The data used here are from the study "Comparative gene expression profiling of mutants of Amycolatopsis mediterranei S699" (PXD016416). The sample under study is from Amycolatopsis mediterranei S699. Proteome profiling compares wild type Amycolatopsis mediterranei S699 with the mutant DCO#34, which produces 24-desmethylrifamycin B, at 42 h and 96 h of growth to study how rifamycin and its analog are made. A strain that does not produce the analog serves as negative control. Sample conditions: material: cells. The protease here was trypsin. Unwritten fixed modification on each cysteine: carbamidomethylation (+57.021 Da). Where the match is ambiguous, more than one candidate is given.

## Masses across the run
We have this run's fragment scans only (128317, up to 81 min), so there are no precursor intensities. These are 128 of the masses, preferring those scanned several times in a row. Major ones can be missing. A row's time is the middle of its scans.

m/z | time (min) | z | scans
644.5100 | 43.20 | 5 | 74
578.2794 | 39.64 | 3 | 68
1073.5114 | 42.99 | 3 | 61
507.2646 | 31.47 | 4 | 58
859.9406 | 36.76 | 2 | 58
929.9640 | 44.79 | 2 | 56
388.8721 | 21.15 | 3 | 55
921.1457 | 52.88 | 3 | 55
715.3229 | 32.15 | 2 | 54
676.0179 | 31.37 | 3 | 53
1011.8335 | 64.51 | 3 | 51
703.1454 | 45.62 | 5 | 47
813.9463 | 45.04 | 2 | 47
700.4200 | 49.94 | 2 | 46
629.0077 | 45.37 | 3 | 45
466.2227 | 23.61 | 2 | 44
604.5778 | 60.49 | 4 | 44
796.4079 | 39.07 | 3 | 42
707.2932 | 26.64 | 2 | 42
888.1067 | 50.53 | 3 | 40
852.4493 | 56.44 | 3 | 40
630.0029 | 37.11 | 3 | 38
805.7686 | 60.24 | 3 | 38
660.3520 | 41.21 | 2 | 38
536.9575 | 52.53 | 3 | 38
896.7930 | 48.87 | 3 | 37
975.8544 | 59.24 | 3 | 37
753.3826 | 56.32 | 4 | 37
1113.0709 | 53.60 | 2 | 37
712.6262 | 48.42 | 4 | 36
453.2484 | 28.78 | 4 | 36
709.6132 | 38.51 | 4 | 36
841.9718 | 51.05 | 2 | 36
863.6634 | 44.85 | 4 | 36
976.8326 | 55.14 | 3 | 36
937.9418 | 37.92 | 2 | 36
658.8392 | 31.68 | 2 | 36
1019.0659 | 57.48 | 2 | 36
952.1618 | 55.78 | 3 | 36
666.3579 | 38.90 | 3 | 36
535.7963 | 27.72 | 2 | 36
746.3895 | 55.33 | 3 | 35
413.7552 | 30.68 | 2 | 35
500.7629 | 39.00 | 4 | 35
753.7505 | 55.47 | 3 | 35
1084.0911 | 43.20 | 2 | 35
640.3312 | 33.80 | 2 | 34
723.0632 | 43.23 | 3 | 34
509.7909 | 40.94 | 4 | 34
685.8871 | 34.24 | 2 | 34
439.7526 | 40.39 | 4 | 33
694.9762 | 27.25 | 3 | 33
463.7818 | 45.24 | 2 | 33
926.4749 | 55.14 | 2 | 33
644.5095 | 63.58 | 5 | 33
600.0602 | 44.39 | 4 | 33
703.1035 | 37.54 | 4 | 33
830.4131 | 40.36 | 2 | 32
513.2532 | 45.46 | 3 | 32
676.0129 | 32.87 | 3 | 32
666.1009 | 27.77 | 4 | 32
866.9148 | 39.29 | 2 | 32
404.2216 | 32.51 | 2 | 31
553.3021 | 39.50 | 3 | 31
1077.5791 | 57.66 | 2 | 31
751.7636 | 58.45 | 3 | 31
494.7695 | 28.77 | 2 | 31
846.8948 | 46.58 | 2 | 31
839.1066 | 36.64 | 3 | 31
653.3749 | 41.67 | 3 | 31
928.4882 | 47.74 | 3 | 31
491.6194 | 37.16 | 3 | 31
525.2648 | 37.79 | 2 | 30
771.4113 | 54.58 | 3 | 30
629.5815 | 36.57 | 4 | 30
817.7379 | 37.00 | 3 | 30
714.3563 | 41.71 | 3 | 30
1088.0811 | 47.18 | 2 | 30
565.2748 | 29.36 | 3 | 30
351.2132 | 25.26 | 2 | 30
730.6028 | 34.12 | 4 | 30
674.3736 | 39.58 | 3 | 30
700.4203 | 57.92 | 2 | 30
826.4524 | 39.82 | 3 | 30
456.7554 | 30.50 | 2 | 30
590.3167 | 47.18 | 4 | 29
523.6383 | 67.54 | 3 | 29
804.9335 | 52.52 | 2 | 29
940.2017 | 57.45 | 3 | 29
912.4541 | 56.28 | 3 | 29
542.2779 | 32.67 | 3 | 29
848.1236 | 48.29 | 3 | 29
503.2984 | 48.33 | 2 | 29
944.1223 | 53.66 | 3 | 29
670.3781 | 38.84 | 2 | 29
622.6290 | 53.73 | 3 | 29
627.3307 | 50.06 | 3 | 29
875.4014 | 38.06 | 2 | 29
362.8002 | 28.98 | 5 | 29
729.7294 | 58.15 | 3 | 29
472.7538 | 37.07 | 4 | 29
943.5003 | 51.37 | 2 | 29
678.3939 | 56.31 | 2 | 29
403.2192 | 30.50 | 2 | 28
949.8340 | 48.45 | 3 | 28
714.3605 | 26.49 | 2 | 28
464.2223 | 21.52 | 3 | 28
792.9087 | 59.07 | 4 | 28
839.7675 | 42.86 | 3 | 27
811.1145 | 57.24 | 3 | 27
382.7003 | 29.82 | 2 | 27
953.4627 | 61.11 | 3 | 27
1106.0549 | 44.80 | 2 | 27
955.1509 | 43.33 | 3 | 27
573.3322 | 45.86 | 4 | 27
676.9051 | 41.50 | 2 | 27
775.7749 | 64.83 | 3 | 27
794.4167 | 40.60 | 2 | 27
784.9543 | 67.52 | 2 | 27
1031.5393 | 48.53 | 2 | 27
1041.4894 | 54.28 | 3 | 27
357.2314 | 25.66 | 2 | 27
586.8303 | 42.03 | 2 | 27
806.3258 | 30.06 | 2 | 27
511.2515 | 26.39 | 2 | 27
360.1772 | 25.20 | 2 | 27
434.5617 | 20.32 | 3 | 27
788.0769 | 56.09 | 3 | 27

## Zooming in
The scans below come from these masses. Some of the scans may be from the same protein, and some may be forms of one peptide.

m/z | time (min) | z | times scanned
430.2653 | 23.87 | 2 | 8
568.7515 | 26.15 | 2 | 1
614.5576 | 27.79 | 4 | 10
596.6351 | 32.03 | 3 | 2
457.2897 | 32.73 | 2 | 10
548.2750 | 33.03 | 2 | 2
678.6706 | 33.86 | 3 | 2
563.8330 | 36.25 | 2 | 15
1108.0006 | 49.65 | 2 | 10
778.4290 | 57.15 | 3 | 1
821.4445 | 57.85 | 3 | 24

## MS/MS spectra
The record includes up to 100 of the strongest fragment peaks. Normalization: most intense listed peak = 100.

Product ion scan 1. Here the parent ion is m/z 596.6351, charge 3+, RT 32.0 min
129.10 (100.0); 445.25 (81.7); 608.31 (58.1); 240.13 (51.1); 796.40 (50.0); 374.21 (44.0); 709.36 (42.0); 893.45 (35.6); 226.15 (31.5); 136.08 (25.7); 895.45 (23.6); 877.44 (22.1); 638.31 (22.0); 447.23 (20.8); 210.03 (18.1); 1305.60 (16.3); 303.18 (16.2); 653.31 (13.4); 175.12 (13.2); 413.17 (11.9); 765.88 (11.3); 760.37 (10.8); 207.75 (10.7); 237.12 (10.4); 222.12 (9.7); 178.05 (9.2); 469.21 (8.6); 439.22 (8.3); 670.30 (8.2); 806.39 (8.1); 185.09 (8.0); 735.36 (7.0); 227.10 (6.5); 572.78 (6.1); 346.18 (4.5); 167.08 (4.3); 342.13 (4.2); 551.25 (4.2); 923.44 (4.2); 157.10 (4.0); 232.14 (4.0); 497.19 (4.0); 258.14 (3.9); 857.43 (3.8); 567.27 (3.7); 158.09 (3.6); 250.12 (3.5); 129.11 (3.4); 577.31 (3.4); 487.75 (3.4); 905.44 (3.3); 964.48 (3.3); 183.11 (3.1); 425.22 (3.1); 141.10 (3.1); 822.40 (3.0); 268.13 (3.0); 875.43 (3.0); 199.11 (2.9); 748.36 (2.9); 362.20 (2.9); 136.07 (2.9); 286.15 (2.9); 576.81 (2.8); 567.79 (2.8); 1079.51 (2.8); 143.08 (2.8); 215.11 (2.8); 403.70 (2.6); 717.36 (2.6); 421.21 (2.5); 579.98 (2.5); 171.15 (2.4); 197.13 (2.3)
Fragment ions: 129.11 immonium R; 136.08 immonium Y; 143.08 int AA; 157.10 int PS-CO; 158.09 y1-NH3; 167.08 int PS-H2O; 175.12 y1; 185.09 int PS; 199.11 int PE-CO; 215.11 y2-NH3; 226.15 int KP; 227.10 int PE; 232.14 y2; 240.13 b2-H2O; 258.14 b2; 303.18 y3; 342.13 int PED; 346.18 y7-H2O++; 374.21 y4; 403.70 b7-H2O++; 413.17 int PEDA; 439.22 b8-H2O++; 445.25 y5; 447.23 y9++; 487.75 b9-H2O++; 567.27 int PKPED; 608.31 y6; 638.31 int PKPEDA; 653.31 y13++; 709.36 y7; 717.36 y14++; 765.88 y15++; 796.40 y8; 875.43 y9-H2O; 877.44 b8-H2O; 893.45 y9; 895.45 b8; 964.48 y10; 1079.51 y11; 1305.60 y13
Proposed sequence: EKPKPEDAPSTYAAAGR
Assignment confidence: confident, 99%
Protein: UTP--glucose-1-phosphate uridylyltransferase (RAM_42685, A0A9R0UDE3)

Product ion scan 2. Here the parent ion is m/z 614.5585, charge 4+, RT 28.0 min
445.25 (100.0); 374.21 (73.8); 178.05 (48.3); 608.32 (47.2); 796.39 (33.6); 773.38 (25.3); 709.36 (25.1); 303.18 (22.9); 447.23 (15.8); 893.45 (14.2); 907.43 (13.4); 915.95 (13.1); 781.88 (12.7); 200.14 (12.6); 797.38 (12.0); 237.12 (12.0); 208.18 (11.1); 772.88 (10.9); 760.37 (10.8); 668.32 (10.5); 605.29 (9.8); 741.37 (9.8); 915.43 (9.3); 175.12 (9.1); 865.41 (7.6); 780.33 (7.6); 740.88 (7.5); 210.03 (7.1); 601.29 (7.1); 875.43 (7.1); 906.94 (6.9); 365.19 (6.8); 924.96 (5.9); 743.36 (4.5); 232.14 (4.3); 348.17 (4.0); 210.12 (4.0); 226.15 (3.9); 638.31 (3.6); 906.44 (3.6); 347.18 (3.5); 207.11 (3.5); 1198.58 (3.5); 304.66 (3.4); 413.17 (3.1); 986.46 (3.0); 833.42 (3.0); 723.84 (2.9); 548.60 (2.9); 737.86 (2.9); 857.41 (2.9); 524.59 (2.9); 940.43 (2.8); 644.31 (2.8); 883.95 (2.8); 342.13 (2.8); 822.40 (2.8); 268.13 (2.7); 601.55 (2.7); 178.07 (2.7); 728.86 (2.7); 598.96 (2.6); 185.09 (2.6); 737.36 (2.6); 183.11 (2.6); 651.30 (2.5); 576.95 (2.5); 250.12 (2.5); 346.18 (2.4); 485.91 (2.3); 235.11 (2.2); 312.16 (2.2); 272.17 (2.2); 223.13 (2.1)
Compared with scan 1, this peptide measures about 667.32 Da heavier. The peaks in common include scan 1's y3, y4, y5, y6, y7, y8, y9 and y9++.
Fragment ions: 175.12 y1; 185.09 int PS; 200.14 a2; 207.11 int YA-CO; 210.12 b2-H2O; 223.13 y5++; 226.15 int KP; 232.14 y2; 235.11 int YA; 303.18 y3; 304.66 y6++; 342.13 int PED; 346.18 y7-H2O++; 347.18 b3-H2O; 348.17 b3-NH3; 365.19 b3; 374.21 y4; 413.17 int PEDA; 445.25 y5; 447.23 y9++; 608.32 y6; 638.31 int PKPEDA; 644.31 y13-H2O++; 651.30 b6-NH3; 668.32 b6; 709.36 y7; 737.36 b13-H2O++; 737.86 b13-NH3++; 743.36 y21+++; 772.88 b14-H2O++; 773.38 b14-NH3++; 780.33 b7-NH3; 781.88 b14++; 796.39 y8; 865.41 b16-NH3++; 875.43 y9-H2O; 893.45 y9
Proposed sequence: QVHGM(+15.99)VEKPKPEDAPSTYAAAGR
Assignment confidence: confident, 99%
Protein: UTP--glucose-1-phosphate uridylyltransferase (RAM_42685, A0A9R0UDE3)

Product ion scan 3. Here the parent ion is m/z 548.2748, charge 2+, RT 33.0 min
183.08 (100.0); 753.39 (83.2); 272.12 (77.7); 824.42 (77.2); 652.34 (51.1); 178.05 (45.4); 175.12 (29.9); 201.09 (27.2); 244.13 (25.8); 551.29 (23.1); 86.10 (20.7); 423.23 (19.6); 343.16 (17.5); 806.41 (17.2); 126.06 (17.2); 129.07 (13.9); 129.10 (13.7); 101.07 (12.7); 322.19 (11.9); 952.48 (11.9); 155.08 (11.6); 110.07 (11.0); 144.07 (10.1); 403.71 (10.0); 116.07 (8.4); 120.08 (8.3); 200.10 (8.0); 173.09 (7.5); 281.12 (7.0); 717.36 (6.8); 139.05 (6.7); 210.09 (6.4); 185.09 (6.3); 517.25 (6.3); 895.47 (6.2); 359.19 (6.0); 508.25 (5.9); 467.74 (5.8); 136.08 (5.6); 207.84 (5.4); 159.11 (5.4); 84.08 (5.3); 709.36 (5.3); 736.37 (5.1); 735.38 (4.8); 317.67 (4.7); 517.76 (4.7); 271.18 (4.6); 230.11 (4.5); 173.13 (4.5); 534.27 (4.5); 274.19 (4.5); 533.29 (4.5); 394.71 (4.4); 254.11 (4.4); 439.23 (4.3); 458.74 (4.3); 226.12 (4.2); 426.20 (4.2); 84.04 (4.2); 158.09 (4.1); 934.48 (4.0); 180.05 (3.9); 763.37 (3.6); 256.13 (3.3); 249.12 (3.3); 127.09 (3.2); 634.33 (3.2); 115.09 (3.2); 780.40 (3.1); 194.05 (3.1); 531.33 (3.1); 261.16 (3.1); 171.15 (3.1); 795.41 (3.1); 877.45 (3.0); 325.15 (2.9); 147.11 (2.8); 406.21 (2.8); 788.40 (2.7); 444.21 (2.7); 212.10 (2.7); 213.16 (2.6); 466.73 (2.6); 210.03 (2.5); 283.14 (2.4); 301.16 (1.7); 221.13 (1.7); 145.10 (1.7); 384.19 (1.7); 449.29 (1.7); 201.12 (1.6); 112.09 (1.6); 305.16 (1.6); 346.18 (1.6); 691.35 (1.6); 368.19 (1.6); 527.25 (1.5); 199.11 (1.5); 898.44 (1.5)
Fragment ions: 84.04 immonium Q-NH3; 101.07 immonium Q; 112.09 immonium R-NH3; 116.07 a1; 120.08 immonium F; 129.07 int GA; 144.07 b1; 158.09 y1-NH3; 173.09 a2; 175.12 y1; 183.08 b2-H2O; 200.10 int GAA; 201.09 b2; 212.10 int TQ-H2O; 221.13 int TF-CO; 230.11 int TQ; 244.13 a3; 249.12 int TF; 254.11 b3-H2O; 272.12 b3; 305.16 y2-NH3; 317.67 y5-H2O++; 322.19 y2; 325.15 b4-H2O; 343.16 b4; 368.19 y6-H2O++; 403.71 y7-H2O++; 406.21 y3-NH3; 423.23 y3; 426.20 b5-H2O; 439.23 y8-H2O++; 444.21 b5; 467.74 y9-H2O++; 527.25 b6-H2O; 533.29 y4-H2O; 534.27 y4-NH3; 551.29 y4; 634.33 y5-H2O; 652.34 y5; 735.38 y6-H2O; 753.39 y6; 806.41 y7-H2O; 824.42 y7; 877.45 y8-H2O; 934.48 y9-H2O; 952.48 y9
Proposed sequence: (+42.01)-TGAATTQTFR
Assignment confidence: confident, 99%
Protein: UTP--glucose-1-phosphate uridylyltransferase (RAM_42685, A0A9R0UDE3)

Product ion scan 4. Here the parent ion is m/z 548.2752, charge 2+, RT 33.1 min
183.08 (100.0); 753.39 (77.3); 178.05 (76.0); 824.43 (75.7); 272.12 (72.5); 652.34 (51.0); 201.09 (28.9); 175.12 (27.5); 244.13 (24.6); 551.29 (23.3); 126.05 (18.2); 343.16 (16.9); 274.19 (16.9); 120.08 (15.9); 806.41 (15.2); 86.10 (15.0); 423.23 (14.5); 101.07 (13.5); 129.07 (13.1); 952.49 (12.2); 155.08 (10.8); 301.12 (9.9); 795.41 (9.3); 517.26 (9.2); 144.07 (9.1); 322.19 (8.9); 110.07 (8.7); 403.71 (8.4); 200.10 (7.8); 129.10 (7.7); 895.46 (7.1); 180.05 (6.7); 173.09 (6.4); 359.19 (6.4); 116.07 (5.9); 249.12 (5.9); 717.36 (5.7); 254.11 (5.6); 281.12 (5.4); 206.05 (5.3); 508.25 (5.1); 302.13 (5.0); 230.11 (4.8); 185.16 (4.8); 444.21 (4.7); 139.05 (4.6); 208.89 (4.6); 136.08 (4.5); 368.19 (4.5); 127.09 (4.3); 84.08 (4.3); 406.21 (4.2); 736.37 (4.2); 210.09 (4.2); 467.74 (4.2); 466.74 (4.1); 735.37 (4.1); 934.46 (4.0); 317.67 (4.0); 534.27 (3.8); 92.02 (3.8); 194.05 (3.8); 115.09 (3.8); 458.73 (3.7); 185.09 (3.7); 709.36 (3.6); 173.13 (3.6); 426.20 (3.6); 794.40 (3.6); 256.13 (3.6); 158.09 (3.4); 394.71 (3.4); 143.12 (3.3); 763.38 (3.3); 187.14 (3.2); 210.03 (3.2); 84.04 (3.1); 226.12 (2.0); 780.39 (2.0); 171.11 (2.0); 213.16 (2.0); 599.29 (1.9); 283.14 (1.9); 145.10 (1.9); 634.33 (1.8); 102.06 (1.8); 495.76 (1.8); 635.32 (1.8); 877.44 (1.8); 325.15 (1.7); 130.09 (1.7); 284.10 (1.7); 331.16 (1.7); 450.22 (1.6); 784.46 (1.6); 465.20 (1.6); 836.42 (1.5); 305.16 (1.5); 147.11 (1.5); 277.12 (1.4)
The same precursor as scan 3 and at about the same time. Shared peaks include scan 3's y1, y2, y3, y4, y5, y6, y7 and y9.
Fragment ions: 84.04 immonium Q-NH3; 101.07 immonium Q; 116.07 a1; 120.08 immonium F; 129.07 int GA; 144.07 b1; 158.09 y1-NH3; 173.09 a2; 175.12 y1; 183.08 b2-H2O; 200.10 int GAA; 201.09 b2; 230.11 int TQ; 244.13 a3; 249.12 int TF; 254.11 b3-H2O; 272.12 b3; 305.16 y2-NH3; 317.67 y5-H2O++; 322.19 y2; 325.15 b4-H2O; 331.16 int TTQ; 343.16 b4; 368.19 y6-H2O++; 403.71 y7-H2O++; 406.21 y3-NH3; 423.23 y3; 426.20 b5-H2O; 444.21 b5; 467.74 y9-H2O++; 534.27 y4-NH3; 551.29 y4; 634.33 y5-H2O; 635.32 y5-NH3; 652.34 y5; 753.39 y6; 806.41 y7-H2O; 824.43 y7; 877.44 y8-H2O; 895.46 y8; 952.49 y9
Proposed sequence: (+42.01)-TGAATTQTFR
Assignment confidence: confident, 99%
Protein: UTP--glucose-1-phosphate uridylyltransferase (RAM_42685, A0A9R0UDE3)

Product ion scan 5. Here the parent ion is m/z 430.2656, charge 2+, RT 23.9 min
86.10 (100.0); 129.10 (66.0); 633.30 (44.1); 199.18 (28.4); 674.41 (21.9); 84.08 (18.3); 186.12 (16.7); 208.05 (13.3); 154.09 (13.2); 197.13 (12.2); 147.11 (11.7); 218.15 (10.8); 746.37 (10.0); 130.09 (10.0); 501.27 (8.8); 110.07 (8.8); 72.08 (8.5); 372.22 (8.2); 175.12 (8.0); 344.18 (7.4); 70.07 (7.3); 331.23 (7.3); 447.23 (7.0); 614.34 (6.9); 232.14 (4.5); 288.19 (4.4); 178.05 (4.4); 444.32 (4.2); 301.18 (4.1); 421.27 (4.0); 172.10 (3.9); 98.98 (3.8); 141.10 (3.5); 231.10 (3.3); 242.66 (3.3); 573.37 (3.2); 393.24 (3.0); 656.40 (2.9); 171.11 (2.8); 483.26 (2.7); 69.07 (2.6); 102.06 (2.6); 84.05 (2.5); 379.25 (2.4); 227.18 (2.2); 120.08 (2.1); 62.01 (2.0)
Fragment ions: 84.05 immonium E-H2O; 84.08 immonium K-NH3; 86.10 immonium L/I; 102.06 immonium E; 129.10 y1-H2O; 130.09 y1-NH3; 147.11 y1; 186.12 b2; 218.15 y2; 331.23 y3; 344.18 int TEL; 393.24 y7-NH3++; 421.27 precursor-H2O++; 444.32 y4; 573.37 y5; 656.40 y6-H2O; 674.41 y6
Proposed sequence: GKTELLAK
Assignment confidence: confident, 99%
Protein: UTP--glucose-1-phosphate uridylyltransferase (RAM_42685, A0A9R0UDE3)

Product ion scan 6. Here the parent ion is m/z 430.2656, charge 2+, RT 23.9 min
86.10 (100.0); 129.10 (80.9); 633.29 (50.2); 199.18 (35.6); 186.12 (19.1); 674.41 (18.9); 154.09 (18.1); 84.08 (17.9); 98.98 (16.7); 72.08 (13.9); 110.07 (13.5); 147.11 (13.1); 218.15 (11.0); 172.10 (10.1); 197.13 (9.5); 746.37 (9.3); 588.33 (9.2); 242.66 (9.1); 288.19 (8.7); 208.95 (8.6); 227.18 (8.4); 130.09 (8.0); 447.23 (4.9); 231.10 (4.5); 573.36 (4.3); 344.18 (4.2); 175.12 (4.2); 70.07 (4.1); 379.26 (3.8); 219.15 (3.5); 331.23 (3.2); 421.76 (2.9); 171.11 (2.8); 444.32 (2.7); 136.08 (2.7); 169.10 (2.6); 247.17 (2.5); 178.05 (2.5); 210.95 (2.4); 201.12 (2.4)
The same precursor as scan 5 and at about the same time. Recurring here: that scan's b2, y1, y2, y3, y4, y5 and y6.
Fragment ions: 84.08 immonium K-NH3; 86.10 immonium L/I; 129.10 y1-H2O; 130.09 y1-NH3; 147.11 y1; 169.10 b2-NH3; 186.12 b2; 201.12 y2-NH3; 218.15 y2; 331.23 y3; 344.18 int TEL; 444.32 y4; 573.36 y5; 674.41 y6
Proposed sequence: GKTELLAK
Assignment confidence: confident, 99%
Protein: UTP--glucose-1-phosphate uridylyltransferase (RAM_42685, A0A9R0UDE3)

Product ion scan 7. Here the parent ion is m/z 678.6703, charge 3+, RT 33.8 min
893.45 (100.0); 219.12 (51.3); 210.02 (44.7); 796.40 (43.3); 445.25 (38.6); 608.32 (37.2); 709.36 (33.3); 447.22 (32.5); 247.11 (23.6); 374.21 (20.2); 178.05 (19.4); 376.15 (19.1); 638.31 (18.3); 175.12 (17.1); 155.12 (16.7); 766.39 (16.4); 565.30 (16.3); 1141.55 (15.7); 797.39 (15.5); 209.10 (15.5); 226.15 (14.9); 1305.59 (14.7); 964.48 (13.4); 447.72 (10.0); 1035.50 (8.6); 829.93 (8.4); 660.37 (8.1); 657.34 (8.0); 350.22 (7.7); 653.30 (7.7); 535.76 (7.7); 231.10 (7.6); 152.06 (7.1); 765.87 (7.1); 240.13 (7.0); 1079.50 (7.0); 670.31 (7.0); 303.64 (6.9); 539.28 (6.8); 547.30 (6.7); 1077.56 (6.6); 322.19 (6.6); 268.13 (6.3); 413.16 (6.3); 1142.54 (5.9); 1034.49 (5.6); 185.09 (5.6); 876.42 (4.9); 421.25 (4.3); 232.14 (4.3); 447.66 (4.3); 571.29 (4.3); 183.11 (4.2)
Relative to scan 2, the neutral mass is about 421.22 Da lighter. Shared peaks include scan 2's y2, y4, y5, y6, y7, y8, y9 and y9++. Shifted by that mass: scan 2's b6 to 247.11 (b2 here).
Fragment ions: 175.12 y1; 183.11 b2-CH4SO; 185.09 int PS; 219.12 a2; 226.15 int KP; 232.14 y2; 247.11 b2; 374.21 y4; 376.15 b3; 413.16 int PEDA; 445.25 y5; 447.22 y9++; 535.76 b9++; 571.29 b10++; 608.32 y6; 638.31 int PKPEDA; 653.30 y13++; 657.34 precursor-CH4SO+++; 709.36 y7; 765.87 y15++; 796.40 y8; 829.93 y16++; 876.42 y9-NH3; 893.45 y9; 964.48 y10; 1077.56 b10-CH4SO; 1079.50 y11; 1141.55 b10; 1305.59 y13
Proposed sequence: M(+15.99)VEKPKPEDAPSTYAAAGR
Assignment confidence: confident, 99%
Protein: UTP--glucose-1-phosphate uridylyltransferase (RAM_42685, A0A9R0UDE3)

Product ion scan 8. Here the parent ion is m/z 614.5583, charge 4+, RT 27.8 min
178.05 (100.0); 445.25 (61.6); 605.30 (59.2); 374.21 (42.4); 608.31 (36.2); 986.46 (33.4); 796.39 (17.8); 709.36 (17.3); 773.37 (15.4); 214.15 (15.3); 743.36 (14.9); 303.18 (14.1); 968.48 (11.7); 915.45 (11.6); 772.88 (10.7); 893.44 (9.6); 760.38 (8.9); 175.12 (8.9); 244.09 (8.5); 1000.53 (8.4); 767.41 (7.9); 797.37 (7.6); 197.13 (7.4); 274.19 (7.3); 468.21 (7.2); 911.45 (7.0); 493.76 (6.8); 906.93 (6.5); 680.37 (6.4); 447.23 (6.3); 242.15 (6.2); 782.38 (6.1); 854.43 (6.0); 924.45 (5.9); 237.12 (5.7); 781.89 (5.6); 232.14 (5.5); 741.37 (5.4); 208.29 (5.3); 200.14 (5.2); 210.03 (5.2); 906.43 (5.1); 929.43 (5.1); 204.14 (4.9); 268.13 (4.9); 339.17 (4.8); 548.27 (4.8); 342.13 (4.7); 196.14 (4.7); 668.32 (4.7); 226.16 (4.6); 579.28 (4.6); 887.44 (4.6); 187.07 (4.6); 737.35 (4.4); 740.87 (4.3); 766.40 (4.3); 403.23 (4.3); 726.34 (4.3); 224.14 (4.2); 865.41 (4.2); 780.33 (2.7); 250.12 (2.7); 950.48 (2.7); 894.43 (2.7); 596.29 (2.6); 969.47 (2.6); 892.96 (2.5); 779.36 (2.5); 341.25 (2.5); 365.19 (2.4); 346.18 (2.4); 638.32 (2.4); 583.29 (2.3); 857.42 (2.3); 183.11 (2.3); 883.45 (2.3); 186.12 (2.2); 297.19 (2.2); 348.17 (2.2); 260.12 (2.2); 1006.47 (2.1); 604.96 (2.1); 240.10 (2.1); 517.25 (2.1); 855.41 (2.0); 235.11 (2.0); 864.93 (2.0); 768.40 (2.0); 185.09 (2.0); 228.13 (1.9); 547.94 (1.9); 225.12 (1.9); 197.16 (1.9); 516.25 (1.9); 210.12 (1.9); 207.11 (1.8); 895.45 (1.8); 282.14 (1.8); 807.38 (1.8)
The same precursor as scan 2 and at about the same time. The peaks in common include scan 2's y4, y5, y6, y7, y8, y9, y9++ and y21+++.
Fragment ions: 175.12 y1; 185.09 int PS; 187.07 int DA; 200.14 a2; 207.11 int YA-CO; 210.12 b2-H2O; 226.16 int KP; 228.13 b2; 232.14 y2; 235.11 int YA; 303.18 y3; 342.13 int PED; 346.18 y7-H2O++; 348.17 b3-NH3; 365.19 b3; 374.21 y4; 445.25 y5; 447.23 y9++; 608.31 y6; 638.32 int PKPEDA; 668.32 b6; 709.36 y7; 743.36 y21+++; 772.88 b14-H2O++; 773.37 b14-NH3++; 779.36 b7-H2O; 780.33 b7-NH3; 781.89 b14++; 796.39 y8; 864.93 b16-H2O++; 865.41 b16-NH3++; 893.44 y9; 915.45 b17-H2O++; 924.45 b17++
Proposed sequence: QVHGM(+15.99)VEKPKPEDAPSTYAAAGR
Assignment confidence: confident, 99%
Protein: UTP--glucose-1-phosphate uridylyltransferase (RAM_42685, A0A9R0UDE3)
Probable second peptide in the scan: TGTGGSSGATYLR (2+, m/z 614.30): 260.12 b3; 767.41 y7; 854.43 y8; 968.48 y10

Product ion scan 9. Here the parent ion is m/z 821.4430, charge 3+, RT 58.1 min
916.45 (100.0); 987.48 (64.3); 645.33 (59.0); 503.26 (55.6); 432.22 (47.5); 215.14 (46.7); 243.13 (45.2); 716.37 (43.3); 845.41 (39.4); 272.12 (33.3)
Fragment ions: 215.14 a2; 243.13 b2; 272.12 int AAE; 432.22 y4; 503.26 y5; 645.33 y7; 716.37 y8; 845.41 y9; 916.45 y10; 987.48 y11
Proposed sequence: ELLPVVDTPGIELVAAEAAAAGAER
Assignment confidence: probable, 90%
Protein: UTP--glucose-1-phosphate uridylyltransferase (RAM_42685, A0A9R0UDE3)

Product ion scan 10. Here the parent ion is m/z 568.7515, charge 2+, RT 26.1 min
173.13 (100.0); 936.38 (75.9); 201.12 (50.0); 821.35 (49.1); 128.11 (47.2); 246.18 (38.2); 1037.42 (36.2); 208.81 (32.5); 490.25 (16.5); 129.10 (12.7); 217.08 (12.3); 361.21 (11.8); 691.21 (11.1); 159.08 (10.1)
Fragment ions: 129.10 y1-H2O; 173.13 a2; 201.12 b2; 217.08 int TD; 246.18 y2; 361.21 y3; 490.25 y4; 821.35 y7; 936.38 y8
Proposed sequence: VTDTDDEDVK
Assignment confidence: confident, 99%
Protein: UTP--glucose-1-phosphate uridylyltransferase (RAM_42685, A0A9R0UDE3)

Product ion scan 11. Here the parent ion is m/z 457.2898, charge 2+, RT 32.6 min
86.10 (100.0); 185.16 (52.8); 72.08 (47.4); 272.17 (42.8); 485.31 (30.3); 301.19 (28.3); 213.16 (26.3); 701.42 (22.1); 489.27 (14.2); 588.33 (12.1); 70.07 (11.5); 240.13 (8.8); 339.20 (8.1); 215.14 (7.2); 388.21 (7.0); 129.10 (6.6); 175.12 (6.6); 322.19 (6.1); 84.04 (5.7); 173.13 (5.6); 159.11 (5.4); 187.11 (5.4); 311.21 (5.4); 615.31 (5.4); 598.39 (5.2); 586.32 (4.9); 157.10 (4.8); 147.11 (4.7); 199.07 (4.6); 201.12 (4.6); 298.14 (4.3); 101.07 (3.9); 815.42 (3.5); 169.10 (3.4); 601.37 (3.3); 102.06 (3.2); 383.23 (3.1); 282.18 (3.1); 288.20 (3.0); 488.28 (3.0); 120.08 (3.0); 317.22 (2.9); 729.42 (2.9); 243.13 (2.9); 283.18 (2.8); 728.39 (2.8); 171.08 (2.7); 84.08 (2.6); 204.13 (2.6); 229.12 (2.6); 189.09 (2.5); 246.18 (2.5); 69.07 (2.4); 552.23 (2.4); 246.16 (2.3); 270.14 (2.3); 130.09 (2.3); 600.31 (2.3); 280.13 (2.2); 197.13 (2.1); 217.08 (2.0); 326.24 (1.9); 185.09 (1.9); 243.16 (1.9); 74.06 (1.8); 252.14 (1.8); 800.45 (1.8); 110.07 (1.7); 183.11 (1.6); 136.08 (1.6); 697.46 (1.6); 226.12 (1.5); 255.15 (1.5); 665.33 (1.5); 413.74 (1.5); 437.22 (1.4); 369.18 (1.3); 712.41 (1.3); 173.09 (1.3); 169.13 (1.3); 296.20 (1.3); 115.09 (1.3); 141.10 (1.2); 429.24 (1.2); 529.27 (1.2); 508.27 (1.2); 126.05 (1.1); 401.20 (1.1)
Fragment ions: 70.07 immonium P; 72.08 immonium V; 74.06 immonium T; 84.08 immonium K-NH3; 86.10 immonium L/I; 129.10 y1-H2O; 130.09 y1-NH3; 147.11 y1; 157.10 int SP-CO; 171.08 int TS-H2O; 173.13 int VT-CO; 183.11 int VT-H2O; 185.09 int SP; 185.16 a2; 187.11 y2-NH3; 189.09 int TS; 201.12 int VT; 204.13 y2; 213.16 b2; 283.18 y3-H2O; 301.19 y3; 326.24 b3; 388.21 y4; 489.27 y5; 588.33 y6; 701.42 y7
Proposed sequence: LVIVTSPGK
Assignment confidence: confident, 99%
Protein: UTP--glucose-1-phosphate uridylyltransferase (RAM_42685, A0A9R0UDE3)
Probable second peptide in the scan: ESVIPAAVK (2+, m/z 457.27): 217.08 b2; 246.18 y2; 317.22 y3; 429.24 b4; 485.31 y5; 598.39 y6; 697.46 y7

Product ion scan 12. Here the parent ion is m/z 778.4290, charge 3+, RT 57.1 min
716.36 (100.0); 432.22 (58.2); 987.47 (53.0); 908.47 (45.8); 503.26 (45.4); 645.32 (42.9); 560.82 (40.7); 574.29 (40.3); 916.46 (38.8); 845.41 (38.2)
Compared with scan 9, this peptide measures about 129.04 Da lighter. The peaks in common include scan 9's y4, y5, y7, y8, y9, y10 and y11.
Fragment ions: 432.22 y4; 503.26 y5; 574.29 y6; 645.32 y7; 716.36 y8; 845.41 y9; 916.46 y10; 987.47 y11
Proposed sequence: LLPVVDTPGIELVAAEAAAAGAER
Assignment confidence: probable, 90%
Protein: UTP--glucose-1-phosphate uridylyltransferase (RAM_42685, A0A9R0UDE3)

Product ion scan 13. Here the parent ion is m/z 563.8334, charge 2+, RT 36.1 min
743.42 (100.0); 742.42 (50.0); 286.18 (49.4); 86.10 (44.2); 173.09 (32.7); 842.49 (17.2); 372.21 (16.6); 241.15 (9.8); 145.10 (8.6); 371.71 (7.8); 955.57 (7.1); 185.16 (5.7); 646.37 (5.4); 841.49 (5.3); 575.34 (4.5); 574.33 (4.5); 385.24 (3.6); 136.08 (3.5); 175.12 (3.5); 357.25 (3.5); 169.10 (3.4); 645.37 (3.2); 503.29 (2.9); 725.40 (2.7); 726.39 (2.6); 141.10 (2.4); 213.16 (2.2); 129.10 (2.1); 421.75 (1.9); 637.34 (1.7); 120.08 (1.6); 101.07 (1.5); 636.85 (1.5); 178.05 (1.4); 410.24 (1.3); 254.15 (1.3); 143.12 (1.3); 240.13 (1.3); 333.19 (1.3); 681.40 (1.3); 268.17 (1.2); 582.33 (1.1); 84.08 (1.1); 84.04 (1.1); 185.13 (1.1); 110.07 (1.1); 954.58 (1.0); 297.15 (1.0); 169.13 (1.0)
Fragment ions: 86.10 immonium L/I; 141.10 int PA-CO; 145.10 a2; 169.10 int PA; 173.09 b2; 175.12 y1; 185.13 int AI; 185.16 int IV-CO; 213.16 int IV; 240.13 int PAA; 268.17 b3-H2O; 286.18 b3; 297.15 int PAAG; 333.19 y3; 357.25 a4; 371.71 y8++; 385.24 b4; 410.24 int PAAGL; 503.29 y5; 574.33 y6; 645.37 y7; 681.40 b8; 742.42 y8; 841.49 y9; 954.58 y10
Proposed sequence: TAIVPAAGLGTR
Assignment confidence: confident, 99%
Protein: UTP--glucose-1-phosphate uridylyltransferase (RAM_42685, A0A9R0UDE3)

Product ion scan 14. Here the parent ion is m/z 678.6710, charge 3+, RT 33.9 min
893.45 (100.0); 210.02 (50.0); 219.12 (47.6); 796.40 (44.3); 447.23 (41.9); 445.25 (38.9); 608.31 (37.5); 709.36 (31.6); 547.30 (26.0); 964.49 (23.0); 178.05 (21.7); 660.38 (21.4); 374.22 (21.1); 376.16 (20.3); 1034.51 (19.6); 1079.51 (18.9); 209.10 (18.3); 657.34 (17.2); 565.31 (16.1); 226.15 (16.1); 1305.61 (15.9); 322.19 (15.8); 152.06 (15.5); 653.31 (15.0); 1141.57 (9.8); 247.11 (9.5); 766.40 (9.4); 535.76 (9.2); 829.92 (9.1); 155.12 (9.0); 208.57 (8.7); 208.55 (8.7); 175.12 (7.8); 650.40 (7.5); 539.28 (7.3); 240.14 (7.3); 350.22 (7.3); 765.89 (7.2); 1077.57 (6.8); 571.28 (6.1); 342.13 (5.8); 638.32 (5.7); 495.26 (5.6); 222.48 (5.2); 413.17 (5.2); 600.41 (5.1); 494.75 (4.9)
The same precursor as scan 7 and at about the same time. Recurring here: scan 7's y9, y9++, y10, y11, y13, y13++, y15++ and y16++.
Fragment ions: 175.12 y1; 219.12 a2; 226.15 int KP; 247.11 b2; 342.13 int PED; 374.22 y4; 376.16 b3; 413.17 int PEDA; 445.25 y5; 447.23 y9++; 535.76 b9++; 571.28 b10++; 608.31 y6; 638.32 int PKPEDA; 653.31 y13++; 657.34 precursor-CH4SO+++; 709.36 y7; 765.89 y15++; 796.40 y8; 829.92 y16++; 893.45 y9; 964.49 y10; 1079.51 y11; 1141.57 b10; 1305.61 y13
Proposed sequence: M(+15.99)VEKPKPEDAPSTYAAAGR
Assignment confidence: confident, 99%
Protein: UTP--glucose-1-phosphate uridylyltransferase (RAM_42685, A0A9R0UDE3)

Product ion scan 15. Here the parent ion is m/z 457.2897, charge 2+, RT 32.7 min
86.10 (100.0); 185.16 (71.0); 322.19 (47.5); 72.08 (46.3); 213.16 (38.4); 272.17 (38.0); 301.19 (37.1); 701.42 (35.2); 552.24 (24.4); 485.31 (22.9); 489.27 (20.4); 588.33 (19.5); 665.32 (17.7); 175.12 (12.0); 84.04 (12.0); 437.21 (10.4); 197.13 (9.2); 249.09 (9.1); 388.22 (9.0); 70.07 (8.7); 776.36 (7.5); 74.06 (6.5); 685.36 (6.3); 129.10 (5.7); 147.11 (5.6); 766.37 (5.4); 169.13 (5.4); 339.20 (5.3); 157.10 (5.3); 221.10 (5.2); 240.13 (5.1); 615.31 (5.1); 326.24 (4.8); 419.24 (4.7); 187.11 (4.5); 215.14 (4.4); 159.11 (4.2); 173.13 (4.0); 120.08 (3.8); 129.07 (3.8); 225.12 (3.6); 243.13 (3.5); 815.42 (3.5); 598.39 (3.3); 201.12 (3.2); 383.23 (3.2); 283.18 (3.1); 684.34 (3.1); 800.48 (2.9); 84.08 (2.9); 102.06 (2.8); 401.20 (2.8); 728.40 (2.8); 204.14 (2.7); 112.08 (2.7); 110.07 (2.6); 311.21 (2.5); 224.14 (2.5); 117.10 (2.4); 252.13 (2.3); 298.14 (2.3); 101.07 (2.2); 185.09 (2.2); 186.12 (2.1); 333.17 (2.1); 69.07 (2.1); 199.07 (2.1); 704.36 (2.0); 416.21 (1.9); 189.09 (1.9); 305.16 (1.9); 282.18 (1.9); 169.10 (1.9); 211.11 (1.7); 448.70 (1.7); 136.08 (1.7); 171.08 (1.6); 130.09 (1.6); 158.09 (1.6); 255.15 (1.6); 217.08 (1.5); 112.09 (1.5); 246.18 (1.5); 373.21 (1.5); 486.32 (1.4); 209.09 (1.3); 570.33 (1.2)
The same precursor as scan 11 and at about the same time. Shared peaks include that scan's b3, y1, y2, y3, y4, y5, y6 and y7.
Fragment ions: 70.07 immonium P; 72.08 immonium V; 74.06 immonium T; 84.08 immonium K-NH3; 86.10 immonium L/I; 129.10 y1-H2O; 130.09 y1-NH3; 147.11 y1; 157.10 int SP-CO; 171.08 int TS-H2O; 173.13 int VT-CO; 185.09 int SP; 185.16 a2; 186.12 y2-H2O; 187.11 y2-NH3; 189.09 int TS; 201.12 int VT; 204.14 y2; 213.16 b2; 283.18 y3-H2O; 301.19 y3; 326.24 b3; 388.22 y4; 489.27 y5; 588.33 y6; 701.42 y7; 800.48 y8
Proposed sequence: LVIVTSPGK
Assignment confidence: confident, 99%
Protein: UTP--glucose-1-phosphate uridylyltransferase (RAM_42685, A0A9R0UDE3)

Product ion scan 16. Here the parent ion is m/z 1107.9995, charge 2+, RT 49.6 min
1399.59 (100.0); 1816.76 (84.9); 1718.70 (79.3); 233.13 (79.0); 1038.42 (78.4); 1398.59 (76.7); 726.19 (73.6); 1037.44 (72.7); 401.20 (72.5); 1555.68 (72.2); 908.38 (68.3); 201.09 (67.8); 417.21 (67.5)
Fragment ions: 201.09 b2; 401.20 b4; 417.21 int PYGV; 1037.44 y9; 1398.59 y12; 1399.59 y12 13C
Proposed sequence: AEISPYGVFDVTDTDDEDVK
Assignment confidence: possible, 60%
Lower-ranked matches: anything else (possible, 40%)
Protein: UTP--glucose-1-phosphate uridylyltransferase (RAM_42685, A0A9R0UDE3), if the peptide is right

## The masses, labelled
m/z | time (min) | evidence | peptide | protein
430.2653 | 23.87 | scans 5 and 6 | GKTELLAK | UTP--glucose-1-phosphate uridylyltransferase (A0A9R0UDE3)
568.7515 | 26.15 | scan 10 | VTDTDDEDVK | UTP--glucose-1-phosphate uridylyltransferase (A0A9R0UDE3)
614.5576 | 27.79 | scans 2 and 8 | QVHGM(+15.99)VEKPKPEDAPSTYAAAGR | UTP--glucose-1-phosphate uridylyltransferase (A0A9R0UDE3)
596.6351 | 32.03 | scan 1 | EKPKPEDAPSTYAAAGR | UTP--glucose-1-phosphate uridylyltransferase (A0A9R0UDE3)
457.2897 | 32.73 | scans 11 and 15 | LVIVTSPGK | UTP--glucose-1-phosphate uridylyltransferase (A0A9R0UDE3)
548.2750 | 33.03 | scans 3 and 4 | (+42.01)-TGAATTQTFR | UTP--glucose-1-phosphate uridylyltransferase (A0A9R0UDE3)
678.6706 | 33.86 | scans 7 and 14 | M(+15.99)VEKPKPEDAPSTYAAAGR | UTP--glucose-1-phosphate uridylyltransferase (A0A9R0UDE3)
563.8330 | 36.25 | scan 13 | TAIVPAAGLGTR | UTP--glucose-1-phosphate uridylyltransferase (A0A9R0UDE3)
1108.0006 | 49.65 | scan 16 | AEISPYGVFDVTDTDDEDVK (uncertain) | UTP--glucose-1-phosphate uridylyltransferase (A0A9R0UDE3), if the peptide is right
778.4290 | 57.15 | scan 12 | LLPVVDTPGIELVAAEAAAAGAER | UTP--glucose-1-phosphate uridylyltransferase (A0A9R0UDE3)
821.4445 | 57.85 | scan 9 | ELLPVVDTPGIELVAAEAAAAGAER | UTP--glucose-1-phosphate uridylyltransferase (A0A9R0UDE3)

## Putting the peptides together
- Scans 1, 2, 3, 4, 5, 6, 7, 8, 9, 10, 11, 12, 13, 14 and 15: 10 peptides of UTP--glucose-1-phosphate uridylyltransferase (RAM_42685, A0A9R0UDE3). These scans cover residues 2-23, 34-67, 88-95 and 182-214 of its 301 residues. Scan 16 may belong here too.